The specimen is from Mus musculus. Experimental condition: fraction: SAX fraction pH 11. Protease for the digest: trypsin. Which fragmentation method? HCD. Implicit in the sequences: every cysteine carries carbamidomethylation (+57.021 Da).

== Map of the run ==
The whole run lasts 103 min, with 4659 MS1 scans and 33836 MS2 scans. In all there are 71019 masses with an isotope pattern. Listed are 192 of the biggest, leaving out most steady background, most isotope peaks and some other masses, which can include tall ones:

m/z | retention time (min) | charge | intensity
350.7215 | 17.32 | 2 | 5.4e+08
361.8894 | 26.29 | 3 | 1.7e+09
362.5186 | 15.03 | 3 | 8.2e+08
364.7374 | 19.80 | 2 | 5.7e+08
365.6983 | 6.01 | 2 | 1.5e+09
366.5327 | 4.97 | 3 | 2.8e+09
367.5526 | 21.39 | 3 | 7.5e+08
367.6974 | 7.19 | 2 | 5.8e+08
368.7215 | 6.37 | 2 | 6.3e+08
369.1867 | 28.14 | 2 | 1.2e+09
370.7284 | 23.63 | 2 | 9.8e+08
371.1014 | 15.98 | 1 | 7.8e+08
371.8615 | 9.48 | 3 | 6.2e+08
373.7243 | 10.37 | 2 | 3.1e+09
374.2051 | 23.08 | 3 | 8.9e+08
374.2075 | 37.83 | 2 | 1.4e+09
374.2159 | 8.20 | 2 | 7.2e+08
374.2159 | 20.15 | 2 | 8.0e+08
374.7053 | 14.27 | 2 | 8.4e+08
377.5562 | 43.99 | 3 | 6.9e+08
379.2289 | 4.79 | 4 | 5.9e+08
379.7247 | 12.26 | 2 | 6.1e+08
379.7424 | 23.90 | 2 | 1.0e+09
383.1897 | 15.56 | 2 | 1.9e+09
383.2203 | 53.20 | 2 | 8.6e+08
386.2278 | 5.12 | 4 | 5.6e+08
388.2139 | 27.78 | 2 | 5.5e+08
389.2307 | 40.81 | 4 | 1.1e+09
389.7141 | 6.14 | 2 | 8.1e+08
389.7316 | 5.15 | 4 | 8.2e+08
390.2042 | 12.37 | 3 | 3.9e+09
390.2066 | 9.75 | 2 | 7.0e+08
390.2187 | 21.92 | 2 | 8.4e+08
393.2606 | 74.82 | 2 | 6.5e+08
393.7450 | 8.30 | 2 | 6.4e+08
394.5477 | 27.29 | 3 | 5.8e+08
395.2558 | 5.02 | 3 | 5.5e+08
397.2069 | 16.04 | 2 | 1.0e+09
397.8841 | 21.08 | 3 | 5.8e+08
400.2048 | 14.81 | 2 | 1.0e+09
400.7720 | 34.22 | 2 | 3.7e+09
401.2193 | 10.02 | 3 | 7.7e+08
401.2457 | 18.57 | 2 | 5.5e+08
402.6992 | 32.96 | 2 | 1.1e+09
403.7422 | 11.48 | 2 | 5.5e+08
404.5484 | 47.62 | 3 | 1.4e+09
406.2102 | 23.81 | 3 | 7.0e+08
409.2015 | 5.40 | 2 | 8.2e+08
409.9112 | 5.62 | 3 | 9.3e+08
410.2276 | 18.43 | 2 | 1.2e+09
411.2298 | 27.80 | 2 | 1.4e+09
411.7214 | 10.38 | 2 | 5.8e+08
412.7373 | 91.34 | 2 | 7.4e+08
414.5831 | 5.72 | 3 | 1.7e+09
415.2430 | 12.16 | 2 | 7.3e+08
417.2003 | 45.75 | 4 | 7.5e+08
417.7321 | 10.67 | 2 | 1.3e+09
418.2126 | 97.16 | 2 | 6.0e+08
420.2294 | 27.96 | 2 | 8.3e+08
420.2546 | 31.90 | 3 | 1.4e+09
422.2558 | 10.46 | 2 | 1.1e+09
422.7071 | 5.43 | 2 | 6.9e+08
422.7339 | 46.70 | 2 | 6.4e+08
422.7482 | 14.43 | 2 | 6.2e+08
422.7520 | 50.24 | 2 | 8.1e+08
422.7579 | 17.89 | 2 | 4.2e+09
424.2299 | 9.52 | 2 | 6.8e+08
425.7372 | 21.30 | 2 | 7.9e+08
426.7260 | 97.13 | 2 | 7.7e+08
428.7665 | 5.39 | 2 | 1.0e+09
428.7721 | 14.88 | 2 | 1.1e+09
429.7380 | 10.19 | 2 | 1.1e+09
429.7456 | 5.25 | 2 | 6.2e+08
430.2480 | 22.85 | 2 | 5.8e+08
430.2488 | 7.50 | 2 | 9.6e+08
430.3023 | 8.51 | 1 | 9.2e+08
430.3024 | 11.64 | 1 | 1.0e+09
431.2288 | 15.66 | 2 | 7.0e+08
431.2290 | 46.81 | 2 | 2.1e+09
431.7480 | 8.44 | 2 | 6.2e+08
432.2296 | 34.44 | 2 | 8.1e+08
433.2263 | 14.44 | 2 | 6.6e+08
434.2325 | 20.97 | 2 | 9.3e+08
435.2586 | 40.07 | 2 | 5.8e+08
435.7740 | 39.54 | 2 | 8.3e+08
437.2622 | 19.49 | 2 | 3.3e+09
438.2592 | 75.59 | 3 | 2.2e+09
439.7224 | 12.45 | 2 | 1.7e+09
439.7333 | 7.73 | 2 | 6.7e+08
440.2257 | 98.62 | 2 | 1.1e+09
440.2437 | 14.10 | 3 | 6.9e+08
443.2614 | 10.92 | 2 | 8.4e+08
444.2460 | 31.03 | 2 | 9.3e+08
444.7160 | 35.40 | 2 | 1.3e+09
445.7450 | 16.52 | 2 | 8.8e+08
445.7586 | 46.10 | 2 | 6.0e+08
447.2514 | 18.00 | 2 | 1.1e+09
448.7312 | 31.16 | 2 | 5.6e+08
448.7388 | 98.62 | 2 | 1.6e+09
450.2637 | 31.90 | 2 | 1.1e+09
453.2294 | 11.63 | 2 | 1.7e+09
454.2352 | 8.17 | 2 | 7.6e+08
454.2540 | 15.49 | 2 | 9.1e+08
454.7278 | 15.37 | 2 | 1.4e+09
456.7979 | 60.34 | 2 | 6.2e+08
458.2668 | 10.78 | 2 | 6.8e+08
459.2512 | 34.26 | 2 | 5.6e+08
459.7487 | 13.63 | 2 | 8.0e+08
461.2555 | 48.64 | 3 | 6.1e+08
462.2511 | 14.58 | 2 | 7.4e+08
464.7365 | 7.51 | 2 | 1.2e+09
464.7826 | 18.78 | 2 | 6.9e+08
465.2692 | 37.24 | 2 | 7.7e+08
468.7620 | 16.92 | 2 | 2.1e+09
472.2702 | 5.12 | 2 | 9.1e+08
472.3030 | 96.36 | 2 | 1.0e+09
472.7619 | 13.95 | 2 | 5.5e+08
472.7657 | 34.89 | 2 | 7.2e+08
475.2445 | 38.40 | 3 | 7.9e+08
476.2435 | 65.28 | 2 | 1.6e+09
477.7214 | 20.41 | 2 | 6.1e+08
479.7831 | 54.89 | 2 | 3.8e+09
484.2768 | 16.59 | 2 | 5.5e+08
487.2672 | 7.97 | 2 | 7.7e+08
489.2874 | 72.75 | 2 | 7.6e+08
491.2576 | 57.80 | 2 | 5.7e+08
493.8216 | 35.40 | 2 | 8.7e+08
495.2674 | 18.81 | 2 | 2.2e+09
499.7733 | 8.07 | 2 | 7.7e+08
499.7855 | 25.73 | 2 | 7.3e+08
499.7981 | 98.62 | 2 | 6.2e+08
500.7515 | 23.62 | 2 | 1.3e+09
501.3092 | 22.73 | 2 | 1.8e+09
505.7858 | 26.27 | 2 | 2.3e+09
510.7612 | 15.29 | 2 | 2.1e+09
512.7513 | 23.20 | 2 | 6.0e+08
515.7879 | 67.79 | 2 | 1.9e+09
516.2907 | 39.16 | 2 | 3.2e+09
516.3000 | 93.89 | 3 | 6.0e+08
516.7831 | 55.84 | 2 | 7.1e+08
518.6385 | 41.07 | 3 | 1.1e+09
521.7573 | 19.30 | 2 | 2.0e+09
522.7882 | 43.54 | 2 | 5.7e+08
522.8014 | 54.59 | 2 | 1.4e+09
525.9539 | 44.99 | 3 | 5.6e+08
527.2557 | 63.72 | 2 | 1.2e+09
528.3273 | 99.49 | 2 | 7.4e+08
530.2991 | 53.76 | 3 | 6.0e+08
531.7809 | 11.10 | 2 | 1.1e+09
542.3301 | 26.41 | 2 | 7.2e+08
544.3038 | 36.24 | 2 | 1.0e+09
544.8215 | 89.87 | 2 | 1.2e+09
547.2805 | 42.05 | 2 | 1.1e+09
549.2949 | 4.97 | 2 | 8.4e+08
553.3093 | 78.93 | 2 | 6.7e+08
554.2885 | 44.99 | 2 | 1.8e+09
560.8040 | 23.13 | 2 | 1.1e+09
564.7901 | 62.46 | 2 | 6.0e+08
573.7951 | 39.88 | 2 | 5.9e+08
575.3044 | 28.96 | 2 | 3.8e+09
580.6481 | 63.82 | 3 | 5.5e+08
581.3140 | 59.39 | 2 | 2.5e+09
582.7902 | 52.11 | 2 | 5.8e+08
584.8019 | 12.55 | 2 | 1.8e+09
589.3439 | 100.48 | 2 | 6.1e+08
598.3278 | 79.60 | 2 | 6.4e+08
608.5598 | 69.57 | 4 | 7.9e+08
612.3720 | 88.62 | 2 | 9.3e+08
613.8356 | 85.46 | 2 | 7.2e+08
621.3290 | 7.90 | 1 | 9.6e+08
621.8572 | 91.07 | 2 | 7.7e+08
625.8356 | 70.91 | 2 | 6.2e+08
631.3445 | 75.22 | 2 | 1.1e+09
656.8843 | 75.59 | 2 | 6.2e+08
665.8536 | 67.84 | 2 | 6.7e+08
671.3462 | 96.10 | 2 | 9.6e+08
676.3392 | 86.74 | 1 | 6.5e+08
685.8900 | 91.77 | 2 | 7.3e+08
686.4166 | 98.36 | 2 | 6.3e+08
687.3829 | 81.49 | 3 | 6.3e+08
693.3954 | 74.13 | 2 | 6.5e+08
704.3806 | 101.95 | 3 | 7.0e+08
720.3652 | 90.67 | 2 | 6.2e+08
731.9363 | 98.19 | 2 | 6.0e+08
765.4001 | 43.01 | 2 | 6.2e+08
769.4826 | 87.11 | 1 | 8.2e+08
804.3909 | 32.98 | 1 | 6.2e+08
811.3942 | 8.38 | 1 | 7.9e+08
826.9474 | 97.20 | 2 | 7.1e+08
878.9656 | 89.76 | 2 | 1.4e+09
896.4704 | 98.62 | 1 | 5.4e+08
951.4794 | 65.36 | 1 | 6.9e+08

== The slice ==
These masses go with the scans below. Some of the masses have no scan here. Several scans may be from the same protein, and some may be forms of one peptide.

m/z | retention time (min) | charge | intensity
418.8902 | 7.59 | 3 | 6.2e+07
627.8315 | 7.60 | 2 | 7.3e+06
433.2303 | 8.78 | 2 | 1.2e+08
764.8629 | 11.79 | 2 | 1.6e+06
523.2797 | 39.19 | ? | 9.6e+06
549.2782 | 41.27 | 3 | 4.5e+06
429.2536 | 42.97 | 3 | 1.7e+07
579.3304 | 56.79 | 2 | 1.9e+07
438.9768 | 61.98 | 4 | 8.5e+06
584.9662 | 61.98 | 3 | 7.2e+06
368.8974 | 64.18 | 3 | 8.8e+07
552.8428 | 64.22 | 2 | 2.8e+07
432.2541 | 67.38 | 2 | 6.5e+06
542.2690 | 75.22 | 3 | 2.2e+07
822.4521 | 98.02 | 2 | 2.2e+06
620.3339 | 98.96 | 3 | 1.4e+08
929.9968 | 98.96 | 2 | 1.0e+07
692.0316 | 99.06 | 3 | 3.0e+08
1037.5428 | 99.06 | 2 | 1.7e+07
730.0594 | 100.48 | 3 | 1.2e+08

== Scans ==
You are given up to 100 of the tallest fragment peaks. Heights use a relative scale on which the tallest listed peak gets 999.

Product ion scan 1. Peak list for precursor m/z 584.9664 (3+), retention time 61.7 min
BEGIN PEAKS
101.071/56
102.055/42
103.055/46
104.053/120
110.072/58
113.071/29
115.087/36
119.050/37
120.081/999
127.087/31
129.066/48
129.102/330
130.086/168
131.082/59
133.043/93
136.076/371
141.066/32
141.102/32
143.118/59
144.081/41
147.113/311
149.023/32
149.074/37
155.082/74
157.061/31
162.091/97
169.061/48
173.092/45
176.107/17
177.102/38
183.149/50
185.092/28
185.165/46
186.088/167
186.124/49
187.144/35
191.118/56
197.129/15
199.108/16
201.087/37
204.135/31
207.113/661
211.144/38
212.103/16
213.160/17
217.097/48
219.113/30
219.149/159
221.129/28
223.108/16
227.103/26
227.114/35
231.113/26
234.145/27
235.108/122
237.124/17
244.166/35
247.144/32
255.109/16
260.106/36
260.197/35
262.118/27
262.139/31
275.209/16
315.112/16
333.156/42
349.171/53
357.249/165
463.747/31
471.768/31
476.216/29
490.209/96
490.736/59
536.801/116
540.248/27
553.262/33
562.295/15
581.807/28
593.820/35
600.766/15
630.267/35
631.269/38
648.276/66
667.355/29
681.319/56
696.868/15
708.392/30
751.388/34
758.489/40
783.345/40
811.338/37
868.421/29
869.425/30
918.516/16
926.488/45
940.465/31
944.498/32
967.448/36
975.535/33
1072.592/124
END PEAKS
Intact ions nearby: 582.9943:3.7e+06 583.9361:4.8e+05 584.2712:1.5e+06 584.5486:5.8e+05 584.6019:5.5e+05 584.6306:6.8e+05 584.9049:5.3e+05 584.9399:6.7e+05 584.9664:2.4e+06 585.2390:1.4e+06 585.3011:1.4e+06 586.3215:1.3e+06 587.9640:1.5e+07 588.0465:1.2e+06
Interpretation: SFGQFNPGCVERVKK [confident]
Protein: RNA-binding protein 47 (Rbm47, Q91WT8)
Marked peaks: immonium F = 120.081; a2 = 207.113; y1-H2O = 129.102; y1 = 147.113; y1-NH3 = 130.086; int GQ = 186.088; y3-NH3 = 357.249; y9 = 1072.592; b2 = 235.108; y9^2+ = 536.801; immonium C(cam) = 133.043; int PG = 155.082; immonium Q = 101.071; b2-H2O = 217.097; immonium E = 102.055; int FGQ = 333.156; y6 = 758.489; int CV = 260.106; y10^2+ = 593.820; y13-NH3^2+ = 751.388; y8 = 975.535; int PG-CO = 127.087; y11^2+ = 667.355; int FN = 262.118; int NP = 212.103; y2 = 275.209; y7 = 918.516; int PGC = 315.112
Probably co-isolated: SRMDGTYACSYTPLK/3 at m/z 583.94, with y2 = 260.197; b4 = 490.209; b6 = 648.276; y6 = 708.392; b7 = 811.338; y7 = 868.421

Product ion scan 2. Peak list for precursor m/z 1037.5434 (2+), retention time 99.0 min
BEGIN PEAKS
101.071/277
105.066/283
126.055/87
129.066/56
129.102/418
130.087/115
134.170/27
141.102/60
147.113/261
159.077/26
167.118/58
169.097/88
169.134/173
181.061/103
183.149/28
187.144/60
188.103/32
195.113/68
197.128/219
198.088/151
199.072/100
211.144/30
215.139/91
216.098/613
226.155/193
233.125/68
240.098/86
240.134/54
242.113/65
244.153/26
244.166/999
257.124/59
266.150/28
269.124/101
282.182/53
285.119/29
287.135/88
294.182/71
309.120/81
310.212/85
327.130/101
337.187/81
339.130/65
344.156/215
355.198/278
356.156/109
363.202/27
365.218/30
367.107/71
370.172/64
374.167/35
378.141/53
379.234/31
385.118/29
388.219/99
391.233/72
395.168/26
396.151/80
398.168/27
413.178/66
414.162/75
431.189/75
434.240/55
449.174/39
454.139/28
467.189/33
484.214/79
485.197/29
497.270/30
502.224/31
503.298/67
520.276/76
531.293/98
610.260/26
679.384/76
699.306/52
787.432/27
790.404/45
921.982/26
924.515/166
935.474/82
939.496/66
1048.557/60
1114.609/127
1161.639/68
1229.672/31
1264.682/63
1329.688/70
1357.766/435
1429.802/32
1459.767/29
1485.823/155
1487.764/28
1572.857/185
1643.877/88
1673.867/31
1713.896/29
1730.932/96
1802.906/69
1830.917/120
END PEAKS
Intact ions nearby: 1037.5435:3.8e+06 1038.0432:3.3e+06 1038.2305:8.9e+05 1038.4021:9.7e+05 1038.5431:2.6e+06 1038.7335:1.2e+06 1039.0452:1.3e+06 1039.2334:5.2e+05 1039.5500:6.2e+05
Interpretation: SQQSASGAPVLLRQMFEPK [confident]
Protein: Persulfide dioxygenase ETHE1, mitochondrial (Ethe1, Q9DCM0)
Marked peaks: y2 = 244.166; b2 = 216.098; y11 = 1357.766; y1-H2O = 129.102; y3-H2O = 355.198; immonium Q = 101.071; y1 = 147.113; int PV = 197.128; b3 = 344.156; y2-H2O = 226.155; y14 = 1572.857; int PV-CO = 169.134; y13 = 1485.823; b2-H2O = 198.088; b17 = 1830.917; y1-NH3 = 130.087; b3-NH3 = 327.130; int QSA-H2O = 269.124; b2-NH3 = 199.072; y16 = 1730.932; int QSA = 287.135; int AP = 169.097; int PVL = 310.212; y7 = 935.474; b5-H2O = 484.214; y4 = 520.276; y11^2+ = 679.384; b4 = 431.189; b4-NH3 = 414.162; y9 = 1161.639; b4-H2O = 413.178; y8 = 1048.557; int AP-CO = 141.102; int QQ = 257.124; int GA = 129.066; b8-H2O = 699.306; int QSAS = 374.167; a2 = 188.103; b5 = 502.224; b5-NH3 = 485.197; y16-NH3 = 1713.896; int SA = 159.077

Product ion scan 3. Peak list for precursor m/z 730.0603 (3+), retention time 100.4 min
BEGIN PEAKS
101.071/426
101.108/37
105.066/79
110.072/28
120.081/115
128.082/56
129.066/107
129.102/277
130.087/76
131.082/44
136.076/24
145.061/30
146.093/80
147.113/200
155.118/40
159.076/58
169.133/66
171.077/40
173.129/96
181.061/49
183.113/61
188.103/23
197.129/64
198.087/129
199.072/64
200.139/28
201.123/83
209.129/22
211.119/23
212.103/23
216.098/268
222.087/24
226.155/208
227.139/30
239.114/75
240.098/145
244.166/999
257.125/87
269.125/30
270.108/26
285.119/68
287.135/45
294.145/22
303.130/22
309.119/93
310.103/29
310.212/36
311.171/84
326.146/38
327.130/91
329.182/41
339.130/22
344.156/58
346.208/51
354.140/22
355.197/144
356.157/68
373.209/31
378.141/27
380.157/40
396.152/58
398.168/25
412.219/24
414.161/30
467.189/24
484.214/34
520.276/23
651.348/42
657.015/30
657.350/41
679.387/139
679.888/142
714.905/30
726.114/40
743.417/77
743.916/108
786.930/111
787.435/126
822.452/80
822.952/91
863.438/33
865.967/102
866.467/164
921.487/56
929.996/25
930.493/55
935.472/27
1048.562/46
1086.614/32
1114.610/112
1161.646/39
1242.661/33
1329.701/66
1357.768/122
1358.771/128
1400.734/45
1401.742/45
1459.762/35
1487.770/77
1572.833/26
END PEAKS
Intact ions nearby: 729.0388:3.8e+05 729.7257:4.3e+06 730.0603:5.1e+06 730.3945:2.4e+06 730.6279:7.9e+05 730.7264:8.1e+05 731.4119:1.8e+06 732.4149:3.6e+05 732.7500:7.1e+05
Interpretation: LSQQSASGAPVLLRQMFEPK selected as M+1 [confident]
Protein: Persulfide dioxygenase ETHE1, mitochondrial (Ethe1, Q9DCM0)
Marked peaks: y2 = 244.166; immonium Q = 101.071; y1-H2O = 129.102; int ASG = 216.098; y2-H2O = 226.155; y1 = 147.113; y16^2+ 13C = 866.467; y3-H2O = 355.197; y11^2+ 13C = 679.888; y11^2+ = 679.387; int ASG-H2O = 198.087; y11 13C = 1358.771; y14^2+ 13C = 787.435; y11 = 1357.768; immonium F = 120.081; y14^2+ = 786.930; y13^2+ 13C = 743.916; y16^2+ = 865.967; a2 = 173.129; y15^2+ 13C = 822.952; b3-H2O = 311.171; b2 = 201.123; y15^2+ = 822.452; y13^2+ = 743.417; y1-NH3 = 130.087; b2-H2O = 183.113; int SQQ = 344.156; y17-NH3^2+ = 921.487; y17^2+ 13C = 930.493; y8 = 1048.562; int QSA = 287.135; b3 = 329.182; y9 = 1161.646; int SQQ-H2O = 326.146; immonium K = 101.108; int PVL = 310.212; y3 = 373.209; y2-NH3 = 227.139; int QSA-H2O = 269.125; y12^2+ = 714.905; y7 = 935.472; y17^2+ = 929.996; y4 = 520.276; int SASG = 303.130

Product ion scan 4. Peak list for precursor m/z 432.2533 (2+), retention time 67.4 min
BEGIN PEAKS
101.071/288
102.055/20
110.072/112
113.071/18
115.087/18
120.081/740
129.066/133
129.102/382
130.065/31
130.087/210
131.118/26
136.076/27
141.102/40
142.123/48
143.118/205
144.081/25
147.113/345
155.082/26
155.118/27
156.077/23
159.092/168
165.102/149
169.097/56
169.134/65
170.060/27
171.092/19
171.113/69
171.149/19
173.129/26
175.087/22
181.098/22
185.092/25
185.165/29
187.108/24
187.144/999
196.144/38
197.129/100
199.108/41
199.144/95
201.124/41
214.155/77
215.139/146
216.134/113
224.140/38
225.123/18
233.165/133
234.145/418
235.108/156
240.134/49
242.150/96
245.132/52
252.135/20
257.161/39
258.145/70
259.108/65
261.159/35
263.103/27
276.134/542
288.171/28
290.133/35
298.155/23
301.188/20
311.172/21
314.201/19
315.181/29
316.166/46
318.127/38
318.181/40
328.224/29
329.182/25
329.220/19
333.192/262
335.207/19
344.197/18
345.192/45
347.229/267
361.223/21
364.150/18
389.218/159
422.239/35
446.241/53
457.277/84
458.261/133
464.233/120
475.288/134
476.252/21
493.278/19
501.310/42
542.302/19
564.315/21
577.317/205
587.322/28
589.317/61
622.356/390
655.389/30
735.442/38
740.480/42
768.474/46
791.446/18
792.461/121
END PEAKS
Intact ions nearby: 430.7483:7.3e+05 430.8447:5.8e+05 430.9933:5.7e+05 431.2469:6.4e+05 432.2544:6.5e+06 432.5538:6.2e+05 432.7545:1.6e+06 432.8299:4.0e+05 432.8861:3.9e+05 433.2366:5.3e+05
Interpretation: AGLFQISK [confident]
Protein: Synaptotagmin-like protein 2 (Sytl2, Q99N50)
Marked peaks: immonium F = 120.081; y2 = 234.145; y5 = 622.356; y1-H2O = 129.102; y1 = 147.113; a2 = 101.071; y3 = 347.229; y1-NH3 = 130.087; b4 = 389.218; y4 = 475.288; b2 = 129.066; y4-NH3 = 458.261; y7 = 792.461; y2-H2O = 216.134; b3 = 242.150; y4-H2O = 457.277; a3 = 214.155; int GLFQ = 446.241; int GLF = 318.181; b3-H2O = 224.140; y6 = 735.442; int QIS = 329.182; int QIS-H2O = 311.172; a4 = 361.223; int FQIS = 476.252; y3-H2O = 329.220

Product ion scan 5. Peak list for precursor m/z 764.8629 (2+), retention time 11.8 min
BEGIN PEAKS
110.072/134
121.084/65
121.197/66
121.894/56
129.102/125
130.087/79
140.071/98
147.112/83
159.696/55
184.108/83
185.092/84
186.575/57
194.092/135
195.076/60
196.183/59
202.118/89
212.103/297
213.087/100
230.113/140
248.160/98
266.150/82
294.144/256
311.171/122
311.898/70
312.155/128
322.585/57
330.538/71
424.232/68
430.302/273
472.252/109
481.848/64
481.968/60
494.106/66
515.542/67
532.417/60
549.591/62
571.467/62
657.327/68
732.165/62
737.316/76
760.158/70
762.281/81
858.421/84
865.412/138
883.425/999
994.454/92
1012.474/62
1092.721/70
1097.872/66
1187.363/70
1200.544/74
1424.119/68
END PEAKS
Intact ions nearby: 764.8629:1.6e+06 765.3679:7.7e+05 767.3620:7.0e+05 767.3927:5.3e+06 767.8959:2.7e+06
Interpretation: QTVSTEPENASHTK [confident]
Protein: Synaptotagmin-like protein 2 (Sytl2, Q99N50)
Marked peaks: y8 = 883.425; b2-H2O = 212.103; b2 = 230.113; y8-H2O = 865.412; immonium H = 110.072; b3-NH3 = 312.155; y1-H2O = 129.102; b3-H2O = 311.171; y4 = 472.252; b2-NH3 = 213.087; y2 = 248.160; y9-H2O = 994.454; a2 = 202.118; y1 = 147.112; y1-NH3 = 130.087; y11 = 1200.544; y6 = 657.327; y9 = 1012.474

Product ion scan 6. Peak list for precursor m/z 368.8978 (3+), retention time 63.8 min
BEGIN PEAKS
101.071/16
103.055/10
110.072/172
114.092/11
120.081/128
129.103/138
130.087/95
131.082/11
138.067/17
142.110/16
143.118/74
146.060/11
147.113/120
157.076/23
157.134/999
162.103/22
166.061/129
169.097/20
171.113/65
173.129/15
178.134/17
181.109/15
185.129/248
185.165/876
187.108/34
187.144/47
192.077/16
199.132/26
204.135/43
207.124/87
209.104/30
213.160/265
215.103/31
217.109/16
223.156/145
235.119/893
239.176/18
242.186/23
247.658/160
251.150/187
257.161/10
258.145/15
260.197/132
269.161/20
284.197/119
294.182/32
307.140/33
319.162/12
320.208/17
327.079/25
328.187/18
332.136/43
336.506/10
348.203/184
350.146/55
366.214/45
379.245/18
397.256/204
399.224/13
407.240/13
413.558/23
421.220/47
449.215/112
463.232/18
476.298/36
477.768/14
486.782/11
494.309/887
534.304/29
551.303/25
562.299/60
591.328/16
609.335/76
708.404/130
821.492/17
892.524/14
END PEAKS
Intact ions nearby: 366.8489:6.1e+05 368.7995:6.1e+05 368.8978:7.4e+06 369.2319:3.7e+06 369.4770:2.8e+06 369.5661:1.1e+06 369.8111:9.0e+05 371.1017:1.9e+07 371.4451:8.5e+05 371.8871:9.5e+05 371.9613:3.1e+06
Interpretation: LVAIVDPHIK [confident]
Protein: Neutral alpha-glucosidase AB (Ganab, Q8BHN3)
Marked peaks: int AI-CO = 157.134; int PH = 235.119; y4 = 494.309; a2 = 185.165; b2 = 213.160; int AI = 185.129; y3 = 397.256; int HI = 251.150; int PHI = 348.203; immonium H = 110.072; y4^2+ = 247.658; int HI-CO = 223.156; y1-H2O = 129.103; y2 = 260.197; y6 = 708.404; y1 = 147.113; b3 = 284.197; int VDPH = 449.215; y1-NH3 = 130.087; int PH-CO = 207.124; y5 = 609.335; int VA-CO = 143.118; int VA = 171.113; int DPH = 350.146; y4-H2O = 476.298; int VD-CO = 187.108; int VD = 215.103; y3^2+ = 199.132; y2-H2O = 242.186; int DPHI = 463.232; y3-H2O = 379.245; int IVD = 328.187; y7 = 821.492; y5-H2O = 591.328; y8 = 892.524; int AIVD = 399.224

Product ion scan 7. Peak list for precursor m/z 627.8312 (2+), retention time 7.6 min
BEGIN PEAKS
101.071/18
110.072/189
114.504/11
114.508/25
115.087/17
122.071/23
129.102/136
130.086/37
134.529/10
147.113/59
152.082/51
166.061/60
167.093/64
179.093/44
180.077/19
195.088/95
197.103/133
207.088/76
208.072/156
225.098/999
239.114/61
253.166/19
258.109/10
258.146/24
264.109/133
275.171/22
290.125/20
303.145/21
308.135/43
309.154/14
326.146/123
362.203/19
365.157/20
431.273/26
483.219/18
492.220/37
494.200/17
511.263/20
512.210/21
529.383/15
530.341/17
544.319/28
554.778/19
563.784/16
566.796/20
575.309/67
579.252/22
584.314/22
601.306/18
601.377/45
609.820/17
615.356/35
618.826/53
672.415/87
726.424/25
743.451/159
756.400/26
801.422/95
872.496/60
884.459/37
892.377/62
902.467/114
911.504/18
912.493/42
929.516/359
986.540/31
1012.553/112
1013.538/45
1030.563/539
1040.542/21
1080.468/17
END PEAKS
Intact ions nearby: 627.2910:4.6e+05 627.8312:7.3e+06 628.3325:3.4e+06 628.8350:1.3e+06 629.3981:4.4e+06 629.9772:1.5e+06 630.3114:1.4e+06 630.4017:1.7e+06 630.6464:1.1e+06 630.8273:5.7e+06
Interpretation: SHTGEAAAVRGAK [confident]
Protein: Bcl-2-like protein 13 (Bcl2l13, P59017)
Marked peaks: b2 = 225.098; y11 = 1030.563; y10 = 929.516; immonium H = 110.072; y8 = 743.451; y1-H2O = 129.102; a2 = 197.103; b3 = 326.146; y11-H2O = 1012.553; y7 = 672.415; b2-H2O = 207.088; y12-H2O^2+ = 575.309; int HT = 239.114; y9 = 872.496; y1 = 147.113; precursor-H2O^2+ = 618.826; y11-NH3 = 1013.538; y6 = 601.377; b3-H2O = 308.135; y10-NH3 = 912.493; y1-NH3 = 130.086; y4 = 431.273; y8-NH3 = 726.424; y3-NH3 = 258.146; y3 = 275.171; y12^2+ = 584.314; b5 = 512.210; b4-H2O = 365.157; b12^2+ = 554.778; y10-H2O = 911.504; b5-H2O = 494.200; y5 = 530.341; int GEA = 258.109

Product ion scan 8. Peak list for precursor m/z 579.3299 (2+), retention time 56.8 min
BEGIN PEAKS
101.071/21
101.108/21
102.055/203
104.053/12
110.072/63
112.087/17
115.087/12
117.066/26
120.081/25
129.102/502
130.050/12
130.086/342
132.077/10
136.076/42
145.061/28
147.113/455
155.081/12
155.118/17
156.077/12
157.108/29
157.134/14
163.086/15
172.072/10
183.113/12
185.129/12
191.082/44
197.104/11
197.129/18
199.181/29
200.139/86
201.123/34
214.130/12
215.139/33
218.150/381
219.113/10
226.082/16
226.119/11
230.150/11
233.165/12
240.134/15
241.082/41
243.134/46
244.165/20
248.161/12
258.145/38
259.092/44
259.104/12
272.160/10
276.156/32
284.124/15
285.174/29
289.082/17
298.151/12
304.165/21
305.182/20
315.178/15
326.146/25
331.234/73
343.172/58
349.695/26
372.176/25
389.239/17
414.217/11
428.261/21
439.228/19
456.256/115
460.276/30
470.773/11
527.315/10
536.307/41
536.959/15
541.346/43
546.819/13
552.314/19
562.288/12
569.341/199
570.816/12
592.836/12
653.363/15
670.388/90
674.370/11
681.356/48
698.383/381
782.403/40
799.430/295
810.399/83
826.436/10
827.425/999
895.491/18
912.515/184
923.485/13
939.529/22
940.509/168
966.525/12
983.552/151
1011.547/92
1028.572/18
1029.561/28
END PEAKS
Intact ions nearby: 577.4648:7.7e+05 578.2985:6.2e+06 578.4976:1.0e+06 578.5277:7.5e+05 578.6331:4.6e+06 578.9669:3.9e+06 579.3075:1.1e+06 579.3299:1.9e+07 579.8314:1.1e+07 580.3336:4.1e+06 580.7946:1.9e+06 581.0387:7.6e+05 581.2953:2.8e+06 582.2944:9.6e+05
Interpretation: RGEILEEIAK [confident]
Protein: RNA-binding protein 47 (Rbm47, Q91WT8)
Marked peaks: b7 = 827.425; y1-H2O = 129.102; y1 = 147.113; y2 = 218.150; b6 = 698.383; y1-NH3 = 130.086; a7 = 799.430; immonium E = 102.055; b5 = 569.341; a8 = 912.515; b8 = 940.509; a9 = 983.552; b4 = 456.256; b9 = 1011.547; a6 = 670.388; y2-H2O = 200.139; b7-NH3 = 810.399; y3 = 331.234; b3 = 343.172; b6-NH3 = 681.356; int EI = 243.134; int EE = 259.092; a5 = 541.346; int EE-H2O = 241.082; y2-NH3 = 201.123; int EI-CO = 215.139; y4 = 460.276; b5^2+ = 285.174; b6^2+ = 349.695; b3-NH3 = 326.146; int LEE = 372.176; immonium K = 101.108; a4 = 428.261; b4-NH3 = 439.228; b5-NH3 = 552.314; immonium R-NH3 = 112.087; a3 = 315.178; int IA-CO = 157.134; b8-NH3 = 923.485; b2 = 214.130; precursor-NH3^2+ = 570.816; int IA = 185.129; b7^2+ = 414.217; b2-NH3 = 197.104

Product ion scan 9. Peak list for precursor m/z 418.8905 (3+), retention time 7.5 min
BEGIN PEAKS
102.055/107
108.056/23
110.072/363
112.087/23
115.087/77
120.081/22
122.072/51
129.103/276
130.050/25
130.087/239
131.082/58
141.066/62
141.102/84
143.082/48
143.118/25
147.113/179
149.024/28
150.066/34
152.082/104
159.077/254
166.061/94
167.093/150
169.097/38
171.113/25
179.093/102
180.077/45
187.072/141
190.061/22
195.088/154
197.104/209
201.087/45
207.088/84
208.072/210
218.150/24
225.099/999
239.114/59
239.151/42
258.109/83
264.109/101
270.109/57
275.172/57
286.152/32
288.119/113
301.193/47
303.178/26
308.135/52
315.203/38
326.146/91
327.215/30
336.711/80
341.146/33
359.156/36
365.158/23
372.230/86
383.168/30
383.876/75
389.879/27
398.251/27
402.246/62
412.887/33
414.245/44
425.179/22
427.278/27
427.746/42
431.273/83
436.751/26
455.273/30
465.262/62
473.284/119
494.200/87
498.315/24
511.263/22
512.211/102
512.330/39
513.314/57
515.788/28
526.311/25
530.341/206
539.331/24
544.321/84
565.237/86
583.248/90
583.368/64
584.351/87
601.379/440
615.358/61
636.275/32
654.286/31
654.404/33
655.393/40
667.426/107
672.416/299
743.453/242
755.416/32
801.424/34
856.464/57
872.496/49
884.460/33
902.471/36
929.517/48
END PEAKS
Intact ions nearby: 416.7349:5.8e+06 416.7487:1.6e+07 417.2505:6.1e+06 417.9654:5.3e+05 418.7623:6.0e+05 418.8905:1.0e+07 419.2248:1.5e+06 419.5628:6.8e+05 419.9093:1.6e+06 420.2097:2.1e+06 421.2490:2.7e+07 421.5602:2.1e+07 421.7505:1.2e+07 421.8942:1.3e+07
Same neutral mass as scan 7, at another charge and at about the same time. Shared peaks include scan 7's y3, y4, y5, y6, y7, y8, y9 and y10.
Interpretation: SHTGEAAAVRGAK [confident]
Protein: Bcl-2-like protein 13 (Bcl2l13, P59017)
Marked peaks: b2 = 225.099; y6 = 601.379; immonium H = 110.072; y7 = 672.416; y1-H2O = 129.103; int TG = 159.077; y8 = 743.453; y1-NH3 = 130.087; a2 = 197.104; y5 = 530.341; y1 = 147.113; int GE = 187.072; int TGE = 288.119; immonium E = 102.055; b5 = 512.211; b3 = 326.146; b6 = 583.248; b5-H2O = 494.200; y6-NH3 = 584.351; b6-H2O = 565.237; y8^2+ = 372.230; b2-H2O = 207.088; int GEA = 258.109; y4 = 431.273; y7^2+ = 336.711; int AA-CO = 115.087; y10^2+ = 465.262; int TG-H2O = 141.066; int HT = 239.114; int TG-CO = 131.082; y5-NH3 = 513.314; y3 = 275.172; int TGE-H2O = 270.109; b3-H2O = 308.135; y9 = 872.496; y10 = 929.517; int AA = 143.082; y6^2+ = 301.193; int EA = 201.087; y4-NH3 = 414.245; y9-H2O^2+ = 427.746; y7-NH3 = 655.393; int TGEA = 359.156; precursor-H2O^3+ = 412.887; b7-H2O = 636.275; b7 = 654.286; int AVR = 327.215; b4 = 383.168; y11^2+ = 515.788; y12^3+ = 389.879; int AAVR = 398.251; y9^2+ = 436.751; int AV = 171.113; int AV-CO = 143.118; y2 = 218.150; b4-H2O = 365.158; immonium R-NH3 = 112.087; int HTGE = 425.179

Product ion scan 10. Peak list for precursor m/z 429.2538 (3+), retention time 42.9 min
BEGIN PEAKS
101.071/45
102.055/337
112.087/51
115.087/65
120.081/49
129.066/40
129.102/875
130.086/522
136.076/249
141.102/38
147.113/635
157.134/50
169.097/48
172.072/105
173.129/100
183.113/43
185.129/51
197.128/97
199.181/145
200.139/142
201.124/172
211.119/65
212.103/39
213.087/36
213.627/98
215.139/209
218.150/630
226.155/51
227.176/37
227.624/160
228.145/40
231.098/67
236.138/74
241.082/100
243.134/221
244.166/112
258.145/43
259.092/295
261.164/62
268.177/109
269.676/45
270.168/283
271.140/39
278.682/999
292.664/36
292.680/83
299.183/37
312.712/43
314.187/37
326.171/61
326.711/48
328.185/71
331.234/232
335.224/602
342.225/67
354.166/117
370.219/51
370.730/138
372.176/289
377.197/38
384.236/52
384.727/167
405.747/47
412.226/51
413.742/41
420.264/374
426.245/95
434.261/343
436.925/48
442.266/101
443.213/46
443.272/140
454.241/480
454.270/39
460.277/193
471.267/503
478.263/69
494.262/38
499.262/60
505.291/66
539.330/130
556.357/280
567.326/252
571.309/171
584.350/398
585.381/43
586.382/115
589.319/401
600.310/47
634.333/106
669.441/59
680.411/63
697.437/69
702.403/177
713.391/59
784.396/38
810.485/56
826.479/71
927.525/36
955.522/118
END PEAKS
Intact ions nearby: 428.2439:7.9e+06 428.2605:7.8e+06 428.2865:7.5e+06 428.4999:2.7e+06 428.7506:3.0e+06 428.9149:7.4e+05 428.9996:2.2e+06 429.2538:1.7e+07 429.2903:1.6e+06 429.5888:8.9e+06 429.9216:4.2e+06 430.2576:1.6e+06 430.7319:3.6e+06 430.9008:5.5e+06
Against scan 8, the neutral mass is about 128.09 Da heavier. Recurring here: that scan's y1, y2, y3 and y4. Moved by the same mass: scan 8's b2 to 342.225 (b3 here), b3 to 471.267 (b4 here), b4 to 584.350 (b5 here), b5 to 697.437 (b6 here), b6 to 826.479 (b7 here).
Interpretation: KRGEILEEIAK [confident]
Protein: RNA-binding protein 47 (Rbm47, Q91WT8)
Marked peaks: y1-H2O = 129.102; y1 = 147.113; y2 = 218.150; y1-NH3 = 130.086; b4 = 471.267; b4-NH3 = 454.241; y5 = 589.319; b5 = 584.350; immonium E = 102.055; int LEE = 372.176; a5 = 556.357; b5-NH3 = 567.326; y3 = 331.234; y4 = 460.277; y6 = 702.403; y2-NH3 = 201.124; y5-H2O = 571.309; b4-NH3^2+ = 227.624; y2-H2O = 200.139; a4 = 443.272; b8 = 955.522; int LEE-H2O = 354.166; b2-NH3 = 268.177; y4-H2O = 442.266; b5^2+ = 292.680; b4^2+ = 236.138; b7 = 826.479; b8^2+ = 478.263; b6 = 697.437; b3 = 342.225; b6-NH3 = 680.411; a6 = 669.441; immonium R-NH3 = 112.087; int EEIA = 443.213; b7^2+ = 413.742; a8 = 927.525

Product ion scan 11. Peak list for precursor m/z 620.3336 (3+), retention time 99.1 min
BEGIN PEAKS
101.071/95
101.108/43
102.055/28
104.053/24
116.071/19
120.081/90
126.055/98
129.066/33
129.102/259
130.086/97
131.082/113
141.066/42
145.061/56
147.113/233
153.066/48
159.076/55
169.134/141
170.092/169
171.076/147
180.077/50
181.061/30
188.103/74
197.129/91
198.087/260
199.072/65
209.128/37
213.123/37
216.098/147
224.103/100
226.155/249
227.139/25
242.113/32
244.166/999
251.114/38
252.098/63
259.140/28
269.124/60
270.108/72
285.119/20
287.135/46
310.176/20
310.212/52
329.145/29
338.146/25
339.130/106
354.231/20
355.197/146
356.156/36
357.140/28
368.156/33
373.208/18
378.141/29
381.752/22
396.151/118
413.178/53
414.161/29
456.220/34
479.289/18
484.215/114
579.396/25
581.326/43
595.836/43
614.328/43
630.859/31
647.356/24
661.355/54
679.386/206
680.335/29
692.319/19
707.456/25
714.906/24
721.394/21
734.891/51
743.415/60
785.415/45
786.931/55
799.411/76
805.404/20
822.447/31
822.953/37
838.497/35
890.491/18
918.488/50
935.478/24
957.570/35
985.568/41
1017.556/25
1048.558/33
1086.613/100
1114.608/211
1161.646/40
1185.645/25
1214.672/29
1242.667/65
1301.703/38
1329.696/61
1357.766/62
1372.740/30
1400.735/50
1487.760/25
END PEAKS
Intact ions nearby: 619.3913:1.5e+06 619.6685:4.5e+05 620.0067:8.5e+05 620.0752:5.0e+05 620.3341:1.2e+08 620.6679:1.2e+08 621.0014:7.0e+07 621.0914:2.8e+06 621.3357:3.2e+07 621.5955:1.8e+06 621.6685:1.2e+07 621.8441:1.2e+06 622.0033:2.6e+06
Compared with scan 2, this peptide measures about 215.09 Da lighter. Recurring here: scan 2's y1, y2, y7, y8, y9, y11 and y11^2+. Moved by the same mass: scan 2's b4 to 216.098 (b2 here), b5 to 287.135 (b3 here).
Interpretation: QSASGAPVLLRQMFEPK [confident]
Protein: Persulfide dioxygenase ETHE1, mitochondrial (Ethe1, Q9DCM0)
Marked peaks: y2 = 244.166; b2-H2O = 198.087; y1-H2O = 129.102; y2-H2O = 226.155; y1 = 147.113; y11^2+ = 679.386; b2 = 216.098; y3-H2O = 355.197; int PV-CO = 169.134; b6-H2O = 484.215; int SA-CO = 131.082; y1-NH3 = 130.086; a1 = 101.071; int PV = 197.129; immonium F = 120.081; b15-H2O^2+ = 799.411; a2 = 188.103; b3-NH3 = 270.108; b2-NH3 = 199.072; y11 = 1357.766; y13^2+ = 743.415; b3-H2O = 269.124; int SG = 145.061; int SA = 159.076; y14^2+ = 786.931; b13-H2O^2+ = 661.355; b5-H2O = 413.178; int PVL = 310.212; b14-H2O^2+ = 734.891; b3 = 287.135; b12-H2O^2+ = 595.836; immonium K = 101.108; y9^2+ = 581.326; precursor-H2O^3+ = 614.328; int SA-H2O = 141.066; y9 = 1161.646; y15^2+ 13C = 822.953; b4-H2O = 356.156; int GA = 129.066; y8 = 1048.558; y15^2+ = 822.447; y10^2+ = 630.859; b8-H2O = 680.335; b5-NH3 = 414.161; a3 = 259.140; b4-NH3 = 357.140; immonium E = 102.055; y2-NH3 = 227.139; int PVLLR = 579.396; int PVLLRQ = 707.456; immonium M = 104.053; y7 = 935.478; y12^2+ = 714.906; y3 = 373.208

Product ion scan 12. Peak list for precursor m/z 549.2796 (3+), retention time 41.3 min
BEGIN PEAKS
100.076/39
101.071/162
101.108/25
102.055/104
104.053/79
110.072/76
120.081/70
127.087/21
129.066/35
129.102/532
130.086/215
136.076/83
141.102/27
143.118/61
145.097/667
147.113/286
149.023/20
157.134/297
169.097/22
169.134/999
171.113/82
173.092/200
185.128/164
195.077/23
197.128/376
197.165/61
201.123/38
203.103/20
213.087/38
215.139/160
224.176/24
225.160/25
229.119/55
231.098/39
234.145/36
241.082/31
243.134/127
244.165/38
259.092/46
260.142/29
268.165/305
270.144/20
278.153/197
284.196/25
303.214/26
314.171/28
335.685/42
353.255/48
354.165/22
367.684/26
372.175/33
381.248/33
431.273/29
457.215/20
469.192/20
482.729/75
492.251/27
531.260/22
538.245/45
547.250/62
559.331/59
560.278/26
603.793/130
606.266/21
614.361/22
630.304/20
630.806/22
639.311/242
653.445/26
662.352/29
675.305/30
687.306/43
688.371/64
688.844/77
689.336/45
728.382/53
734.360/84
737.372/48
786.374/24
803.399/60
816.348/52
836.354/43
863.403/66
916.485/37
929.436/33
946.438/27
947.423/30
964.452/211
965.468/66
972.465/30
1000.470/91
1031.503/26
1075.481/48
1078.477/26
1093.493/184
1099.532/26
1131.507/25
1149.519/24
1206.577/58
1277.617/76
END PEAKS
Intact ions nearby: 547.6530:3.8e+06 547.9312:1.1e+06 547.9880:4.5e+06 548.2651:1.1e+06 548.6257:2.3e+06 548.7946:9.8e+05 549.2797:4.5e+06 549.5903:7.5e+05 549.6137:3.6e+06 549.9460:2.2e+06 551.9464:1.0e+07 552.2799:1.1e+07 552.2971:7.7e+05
Interpretation: TAPVALETENRGEMK [confident]
Protein: Synaptotagmin-like protein 2 (Sytl2, Q99N50)
Marked peaks: a2 = 145.097; y1-H2O = 129.102; int APV = 268.165; y1 = 147.113; y11^2+ = 639.311; y1-NH3 = 130.086; y8 = 964.452; b2 = 173.092; y2 = 278.153; y9 = 1093.493; y10^2+ = 603.793; immonium E = 102.055; y6 = 734.360; immonium M = 104.053; y12^2+ = 688.844; y11 = 1277.617; y8^2+ = 482.729; y7 = 863.403; y9^2+ = 547.250; y10 = 1206.577; y13^2+ = 737.372; y9-H2O = 1075.481; y9-H2O^2+ = 538.245; int PVAL = 381.248; y8-NH3 = 947.423; y2-H2O = 260.142; int ALE = 314.171; y8-H2O = 946.438; y6^2+ = 367.684; int VAL = 284.196; immonium K = 101.108; y11-H2O^2+ 13C = 630.806; b3 = 270.144; y11-H2O^2+ = 630.304; int ENRG = 457.215
Probably co-isolated: KLEELDLDEQQRK/3 at m/z 548.63, with y2 = 303.214; y3 = 431.273; y4 = 559.331; y5 = 688.371; b6 = 728.382; y6 = 803.399; y7 = 916.485

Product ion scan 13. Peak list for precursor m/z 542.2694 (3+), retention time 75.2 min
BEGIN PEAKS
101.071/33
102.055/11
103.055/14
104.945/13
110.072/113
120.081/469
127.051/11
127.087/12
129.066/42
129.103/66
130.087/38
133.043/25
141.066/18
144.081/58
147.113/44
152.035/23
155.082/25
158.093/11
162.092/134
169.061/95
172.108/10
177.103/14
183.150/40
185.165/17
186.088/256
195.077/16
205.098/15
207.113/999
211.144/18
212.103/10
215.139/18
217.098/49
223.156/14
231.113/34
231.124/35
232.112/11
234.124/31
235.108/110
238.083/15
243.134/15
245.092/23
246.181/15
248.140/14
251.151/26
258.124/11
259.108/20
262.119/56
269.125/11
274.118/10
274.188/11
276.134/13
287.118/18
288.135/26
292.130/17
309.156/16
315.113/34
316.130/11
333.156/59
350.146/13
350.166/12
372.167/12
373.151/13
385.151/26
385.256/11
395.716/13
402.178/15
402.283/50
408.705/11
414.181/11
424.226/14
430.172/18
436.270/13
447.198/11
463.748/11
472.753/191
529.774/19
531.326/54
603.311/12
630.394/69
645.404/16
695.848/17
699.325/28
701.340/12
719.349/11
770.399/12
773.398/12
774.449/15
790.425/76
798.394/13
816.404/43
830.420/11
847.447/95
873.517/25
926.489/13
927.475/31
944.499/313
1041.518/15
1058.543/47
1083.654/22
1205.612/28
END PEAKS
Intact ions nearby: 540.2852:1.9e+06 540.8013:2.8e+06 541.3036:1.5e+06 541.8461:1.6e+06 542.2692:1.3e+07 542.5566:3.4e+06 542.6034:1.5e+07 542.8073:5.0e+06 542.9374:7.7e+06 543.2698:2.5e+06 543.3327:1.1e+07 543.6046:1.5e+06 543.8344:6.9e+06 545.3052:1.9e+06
Against scan 1, this peptide measures about 128.09 Da lighter. Recurring here: scan 1's b2 and y1. Moved by the same mass, divided by the ion's charge: that scan's y6 to 630.394 (y5 here), y7 to 790.425 (y6 here), y8 to 847.447 (y7 here), y9 to 944.499 (y8 here), y9^2+ to 472.753 (y8^2+ here).
Interpretation: SFGQFNPGCVERVK [confident]
Protein: RNA-binding protein 47 (Rbm47, Q91WT8)
Marked peaks: a2 = 207.113; immonium F = 120.081; y8 = 944.499; int GQ = 186.088; y8^2+ = 472.753; b2 = 235.108; y7 = 847.447; y6 = 790.425; y5 = 630.394; y1-H2O = 129.103; int FGQ = 333.156; int FN = 262.119; y4 = 531.326; y3 = 402.283; b2-H2O = 217.098; y9 = 1058.543; y1 = 147.113; y1-NH3 = 130.087; int PGC = 315.113; immonium Q = 101.071; int FN-CO = 234.124; y8-NH3 = 927.475; int PGCVER = 699.325; y10 = 1205.612; int PG = 155.082; immonium C(cam) = 133.043; y9^2+ = 529.774; y12^2+ = 695.848; b3 = 292.130; b4-H2O = 402.178; y9-NH3 = 1041.518; y2 = 246.181; int FG = 205.098; y7^2+ = 424.226; int FG-CO = 177.103; int QF-CO = 248.140; y6^2+ = 395.716; y8-H2O = 926.489; int QF = 276.134; y6-NH3 = 773.398; y10^2+ = 603.311; int PG-CO = 127.087; immonium E = 102.055; int GQ-CO = 158.093; y7-NH3 = 830.420; y8-H2O^2+ = 463.748; int GQFN = 447.198; int PGCV = 414.181; int NPG = 269.125; y3-NH3 = 385.256; int NP = 212.103; b3-H2O = 274.118
Probably co-isolated: KHLEINPDHPIVETLRQK/4 at m/z 542.56, with y5 = 645.404; y6 = 774.449; y7 = 873.517; y9 = 1083.654

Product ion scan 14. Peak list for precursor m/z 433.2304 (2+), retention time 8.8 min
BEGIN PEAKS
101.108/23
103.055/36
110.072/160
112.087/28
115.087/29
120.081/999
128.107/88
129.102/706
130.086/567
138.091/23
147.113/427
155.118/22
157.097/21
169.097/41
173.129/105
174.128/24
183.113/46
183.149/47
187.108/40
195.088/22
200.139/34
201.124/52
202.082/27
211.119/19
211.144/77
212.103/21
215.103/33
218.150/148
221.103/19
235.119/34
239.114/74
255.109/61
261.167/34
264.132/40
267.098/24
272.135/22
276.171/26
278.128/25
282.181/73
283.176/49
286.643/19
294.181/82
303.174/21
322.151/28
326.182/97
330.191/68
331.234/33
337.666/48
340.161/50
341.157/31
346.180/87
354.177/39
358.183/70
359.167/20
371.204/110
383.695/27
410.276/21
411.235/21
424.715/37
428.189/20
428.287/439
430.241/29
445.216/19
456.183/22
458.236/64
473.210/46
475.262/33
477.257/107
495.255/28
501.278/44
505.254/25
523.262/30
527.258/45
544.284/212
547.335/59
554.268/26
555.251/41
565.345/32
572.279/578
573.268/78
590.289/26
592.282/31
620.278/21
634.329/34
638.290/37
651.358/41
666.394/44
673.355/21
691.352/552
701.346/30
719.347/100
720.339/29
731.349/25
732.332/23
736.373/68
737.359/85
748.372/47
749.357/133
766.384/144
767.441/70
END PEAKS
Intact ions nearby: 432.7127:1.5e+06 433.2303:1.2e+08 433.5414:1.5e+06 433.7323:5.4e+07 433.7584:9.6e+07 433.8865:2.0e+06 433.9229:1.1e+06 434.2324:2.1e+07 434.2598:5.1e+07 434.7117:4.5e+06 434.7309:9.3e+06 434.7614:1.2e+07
Interpretation: VDRSNFK [confident]
Protein: Neutral alpha-glucosidase AB (Ganab, Q8BHN3)
Marked peaks: immonium F = 120.081; y1-H2O = 129.102; b5 = 572.279; y1-NH3 = 130.086; a6 = 691.352; y1 = 147.113; a5 = 544.284; y6 = 766.384; y6-NH3 = 749.357; b3 = 371.204; b6 = 719.347; y5^2+ = 326.182; y2 = 294.181; int RSN = 358.183; b4 = 458.236; y6-H2O = 748.372; int DRSN = 473.210; b5-NH3 = 555.251; y5 = 651.358; a2 = 187.108; b3-NH3 = 354.177; precursor-NH3^2+ = 424.715; y5-NH3 = 634.329; b2 = 215.103; int DRS-H2O = 341.157; a4 = 430.241; y4 = 495.255; immonium R-NH3 = 112.087; int SN = 202.082; y6^2+ = 383.695; b5-H2O = 554.268; y2-H2O = 276.171; int RSNF = 505.254; b5-NH3^2+ = 278.128; immonium K = 101.108; int DR = 272.135; int DRS = 359.167; b5^2+ = 286.643

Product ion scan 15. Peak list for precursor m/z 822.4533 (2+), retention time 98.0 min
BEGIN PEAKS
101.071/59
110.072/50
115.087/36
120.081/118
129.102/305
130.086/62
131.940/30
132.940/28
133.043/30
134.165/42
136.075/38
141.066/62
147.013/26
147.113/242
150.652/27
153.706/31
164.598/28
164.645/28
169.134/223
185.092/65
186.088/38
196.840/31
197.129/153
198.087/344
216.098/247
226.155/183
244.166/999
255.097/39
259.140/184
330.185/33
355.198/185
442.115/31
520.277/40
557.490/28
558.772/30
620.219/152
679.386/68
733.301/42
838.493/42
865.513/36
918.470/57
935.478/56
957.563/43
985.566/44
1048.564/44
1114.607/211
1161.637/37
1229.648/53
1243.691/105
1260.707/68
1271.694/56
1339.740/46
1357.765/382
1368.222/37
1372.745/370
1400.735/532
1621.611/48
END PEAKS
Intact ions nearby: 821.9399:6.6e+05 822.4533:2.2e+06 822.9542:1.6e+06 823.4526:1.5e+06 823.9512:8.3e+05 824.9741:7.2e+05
Compared with scan 11, this peptide measures about 215.09 Da lighter. The peaks in common include scan 11's y1, y2, y7, y8, y9, y11 and y11^2+.
Interpretation: ASGAPVLLRQMFEPK [confident]
Protein: Persulfide dioxygenase ETHE1, mitochondrial (Ethe1, Q9DCM0)
Marked peaks: y2 = 244.166; b13 = 1400.735; y11 = 1357.765; a13 = 1372.745; b3-H2O = 198.087; y1-H2O = 129.102; b3 = 216.098; y1 = 147.113; int PV-CO = 169.134; y3-H2O = 355.198; y2-H2O = 226.155; int PV = 197.129; immonium F = 120.081; y10-NH3 = 1243.691; y11^2+ = 679.386; y10 = 1260.707; b2-H2O = 141.066; y1-NH3 = 130.086; immonium Q = 101.071; b12 = 1271.694; y7 = 935.478; y8 = 1048.564; y4 = 520.277; y9 = 1161.637

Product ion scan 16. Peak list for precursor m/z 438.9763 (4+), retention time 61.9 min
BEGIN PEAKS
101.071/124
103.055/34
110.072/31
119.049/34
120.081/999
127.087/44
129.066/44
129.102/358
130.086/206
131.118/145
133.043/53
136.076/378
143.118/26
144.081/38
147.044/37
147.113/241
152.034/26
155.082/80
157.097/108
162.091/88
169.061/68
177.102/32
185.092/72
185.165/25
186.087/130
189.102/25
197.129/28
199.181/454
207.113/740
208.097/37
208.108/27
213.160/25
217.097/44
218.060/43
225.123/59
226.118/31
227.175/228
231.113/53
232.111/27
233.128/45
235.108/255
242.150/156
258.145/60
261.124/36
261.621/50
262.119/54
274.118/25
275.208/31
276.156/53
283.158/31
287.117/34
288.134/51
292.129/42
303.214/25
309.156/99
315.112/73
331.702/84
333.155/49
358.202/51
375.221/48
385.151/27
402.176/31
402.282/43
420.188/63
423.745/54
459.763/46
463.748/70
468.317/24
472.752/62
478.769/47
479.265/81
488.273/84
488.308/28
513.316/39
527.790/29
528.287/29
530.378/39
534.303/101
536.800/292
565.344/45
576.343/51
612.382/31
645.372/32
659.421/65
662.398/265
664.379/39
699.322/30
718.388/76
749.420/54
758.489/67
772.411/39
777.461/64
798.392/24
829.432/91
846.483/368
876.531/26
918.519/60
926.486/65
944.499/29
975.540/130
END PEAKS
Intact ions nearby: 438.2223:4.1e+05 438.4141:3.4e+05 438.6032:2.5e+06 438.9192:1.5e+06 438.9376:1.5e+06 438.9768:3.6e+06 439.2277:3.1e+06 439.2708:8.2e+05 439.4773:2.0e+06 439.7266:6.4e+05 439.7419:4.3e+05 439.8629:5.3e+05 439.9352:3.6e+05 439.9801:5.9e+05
Same neutral mass as scan 1, at another charge and at about the same time. The peaks in common include that scan's b2, y1, y2, y6, y7, y8 and y9^2+.
Interpretation: SFGQFNPGCVERVKK [confident]
Protein: RNA-binding protein 47 (Rbm47, Q91WT8)
Marked peaks: immonium F = 120.081; a2 = 207.113; y1-H2O = 129.102; y9^2+ = 536.800; b2 = 235.108; y1 = 147.113; y1-NH3 = 130.086; y8 = 975.540; immonium Q = 101.071; y8^2+ = 488.273; y8-H2O^2+ = 479.265; int PGC = 315.112; y6 = 758.489; y5 = 659.421; b4 = 420.188; y7 = 918.519; immonium C(cam) = 133.043; y9^3+ = 358.202; int FGQ = 333.155; y7^2+ = 459.763; b2-H2O = 217.097; b3 = 292.129; y4 = 530.378; int ERVK = 513.316; y2 = 275.208; b4-H2O = 402.176; int PGCVER = 699.322; y9-NH3^2+ = 528.287; y9-H2O^2+ = 527.790; b3-H2O = 274.118
Probably co-isolated: LLLQPSPYVRK/3 at m/z 438.60, with b2 = 227.175; y2 = 303.214; y3 = 402.282; b4 = 468.317; y4 = 565.344; y5 = 662.398; y7 = 846.483

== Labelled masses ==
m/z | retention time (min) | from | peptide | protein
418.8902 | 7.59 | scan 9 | SHTGEAAAVRGAK | Bcl2l13
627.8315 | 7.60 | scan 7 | SHTGEAAAVRGAK | Bcl2l13
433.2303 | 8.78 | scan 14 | VDRSNFK | Ganab
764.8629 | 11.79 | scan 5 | QTVSTEPENASHTK | Sytl2
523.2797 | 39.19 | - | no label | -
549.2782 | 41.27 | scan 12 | TAPVALETENRGEMK | Sytl2
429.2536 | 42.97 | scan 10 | KRGEILEEIAK | Rbm47
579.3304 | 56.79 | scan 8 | RGEILEEIAK | Rbm47
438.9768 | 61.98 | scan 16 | SFGQFNPGCVERVKK | Rbm47
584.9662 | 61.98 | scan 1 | SFGQFNPGCVERVKK | Rbm47
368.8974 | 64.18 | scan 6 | LVAIVDPHIK | Ganab
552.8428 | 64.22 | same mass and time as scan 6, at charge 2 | LVAIVDPHIK | Ganab
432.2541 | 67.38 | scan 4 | AGLFQISK | Sytl2
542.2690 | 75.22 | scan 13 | SFGQFNPGCVERVK | Rbm47
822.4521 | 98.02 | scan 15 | ASGAPVLLRQMFEPK | Ethe1
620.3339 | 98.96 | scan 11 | QSASGAPVLLRQMFEPK | Ethe1
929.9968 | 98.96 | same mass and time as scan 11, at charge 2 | QSASGAPVLLRQMFEPK | Ethe1
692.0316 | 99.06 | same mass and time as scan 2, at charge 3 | SQQSASGAPVLLRQMFEPK | Ethe1
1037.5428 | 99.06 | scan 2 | SQQSASGAPVLLRQMFEPK | Ethe1
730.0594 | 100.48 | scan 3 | LSQQSASGAPVLLRQMFEPK selected as M+1 | Ethe1

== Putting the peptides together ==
- Scans 1, 8, 10, 13 and 16: 4 peptides of RNA-binding protein 47 (Rbm47, Q91WT8). These scans cover residues 163-173 and 265-279 of its 590 residues.
- Scans 2, 3, 11 and 15: 4 peptides of Persulfide dioxygenase ETHE1, mitochondrial (Ethe1, Q9DCM0). These scans cover residues 13-32 of its 254 residues.
- Scans 4, 5 and 12: 3 peptides of Synaptotagmin-like protein 2 (Sytl2, Q99N50). These scans cover residues 186-193, 219-232 and 775-789 of its 950 residues.
- Scans 6 and 14: 2 peptides of Neutral alpha-glucosidase AB (Ganab, Q8BHN3). These scans cover residues 33-39 and 463-472 of its 944 residues.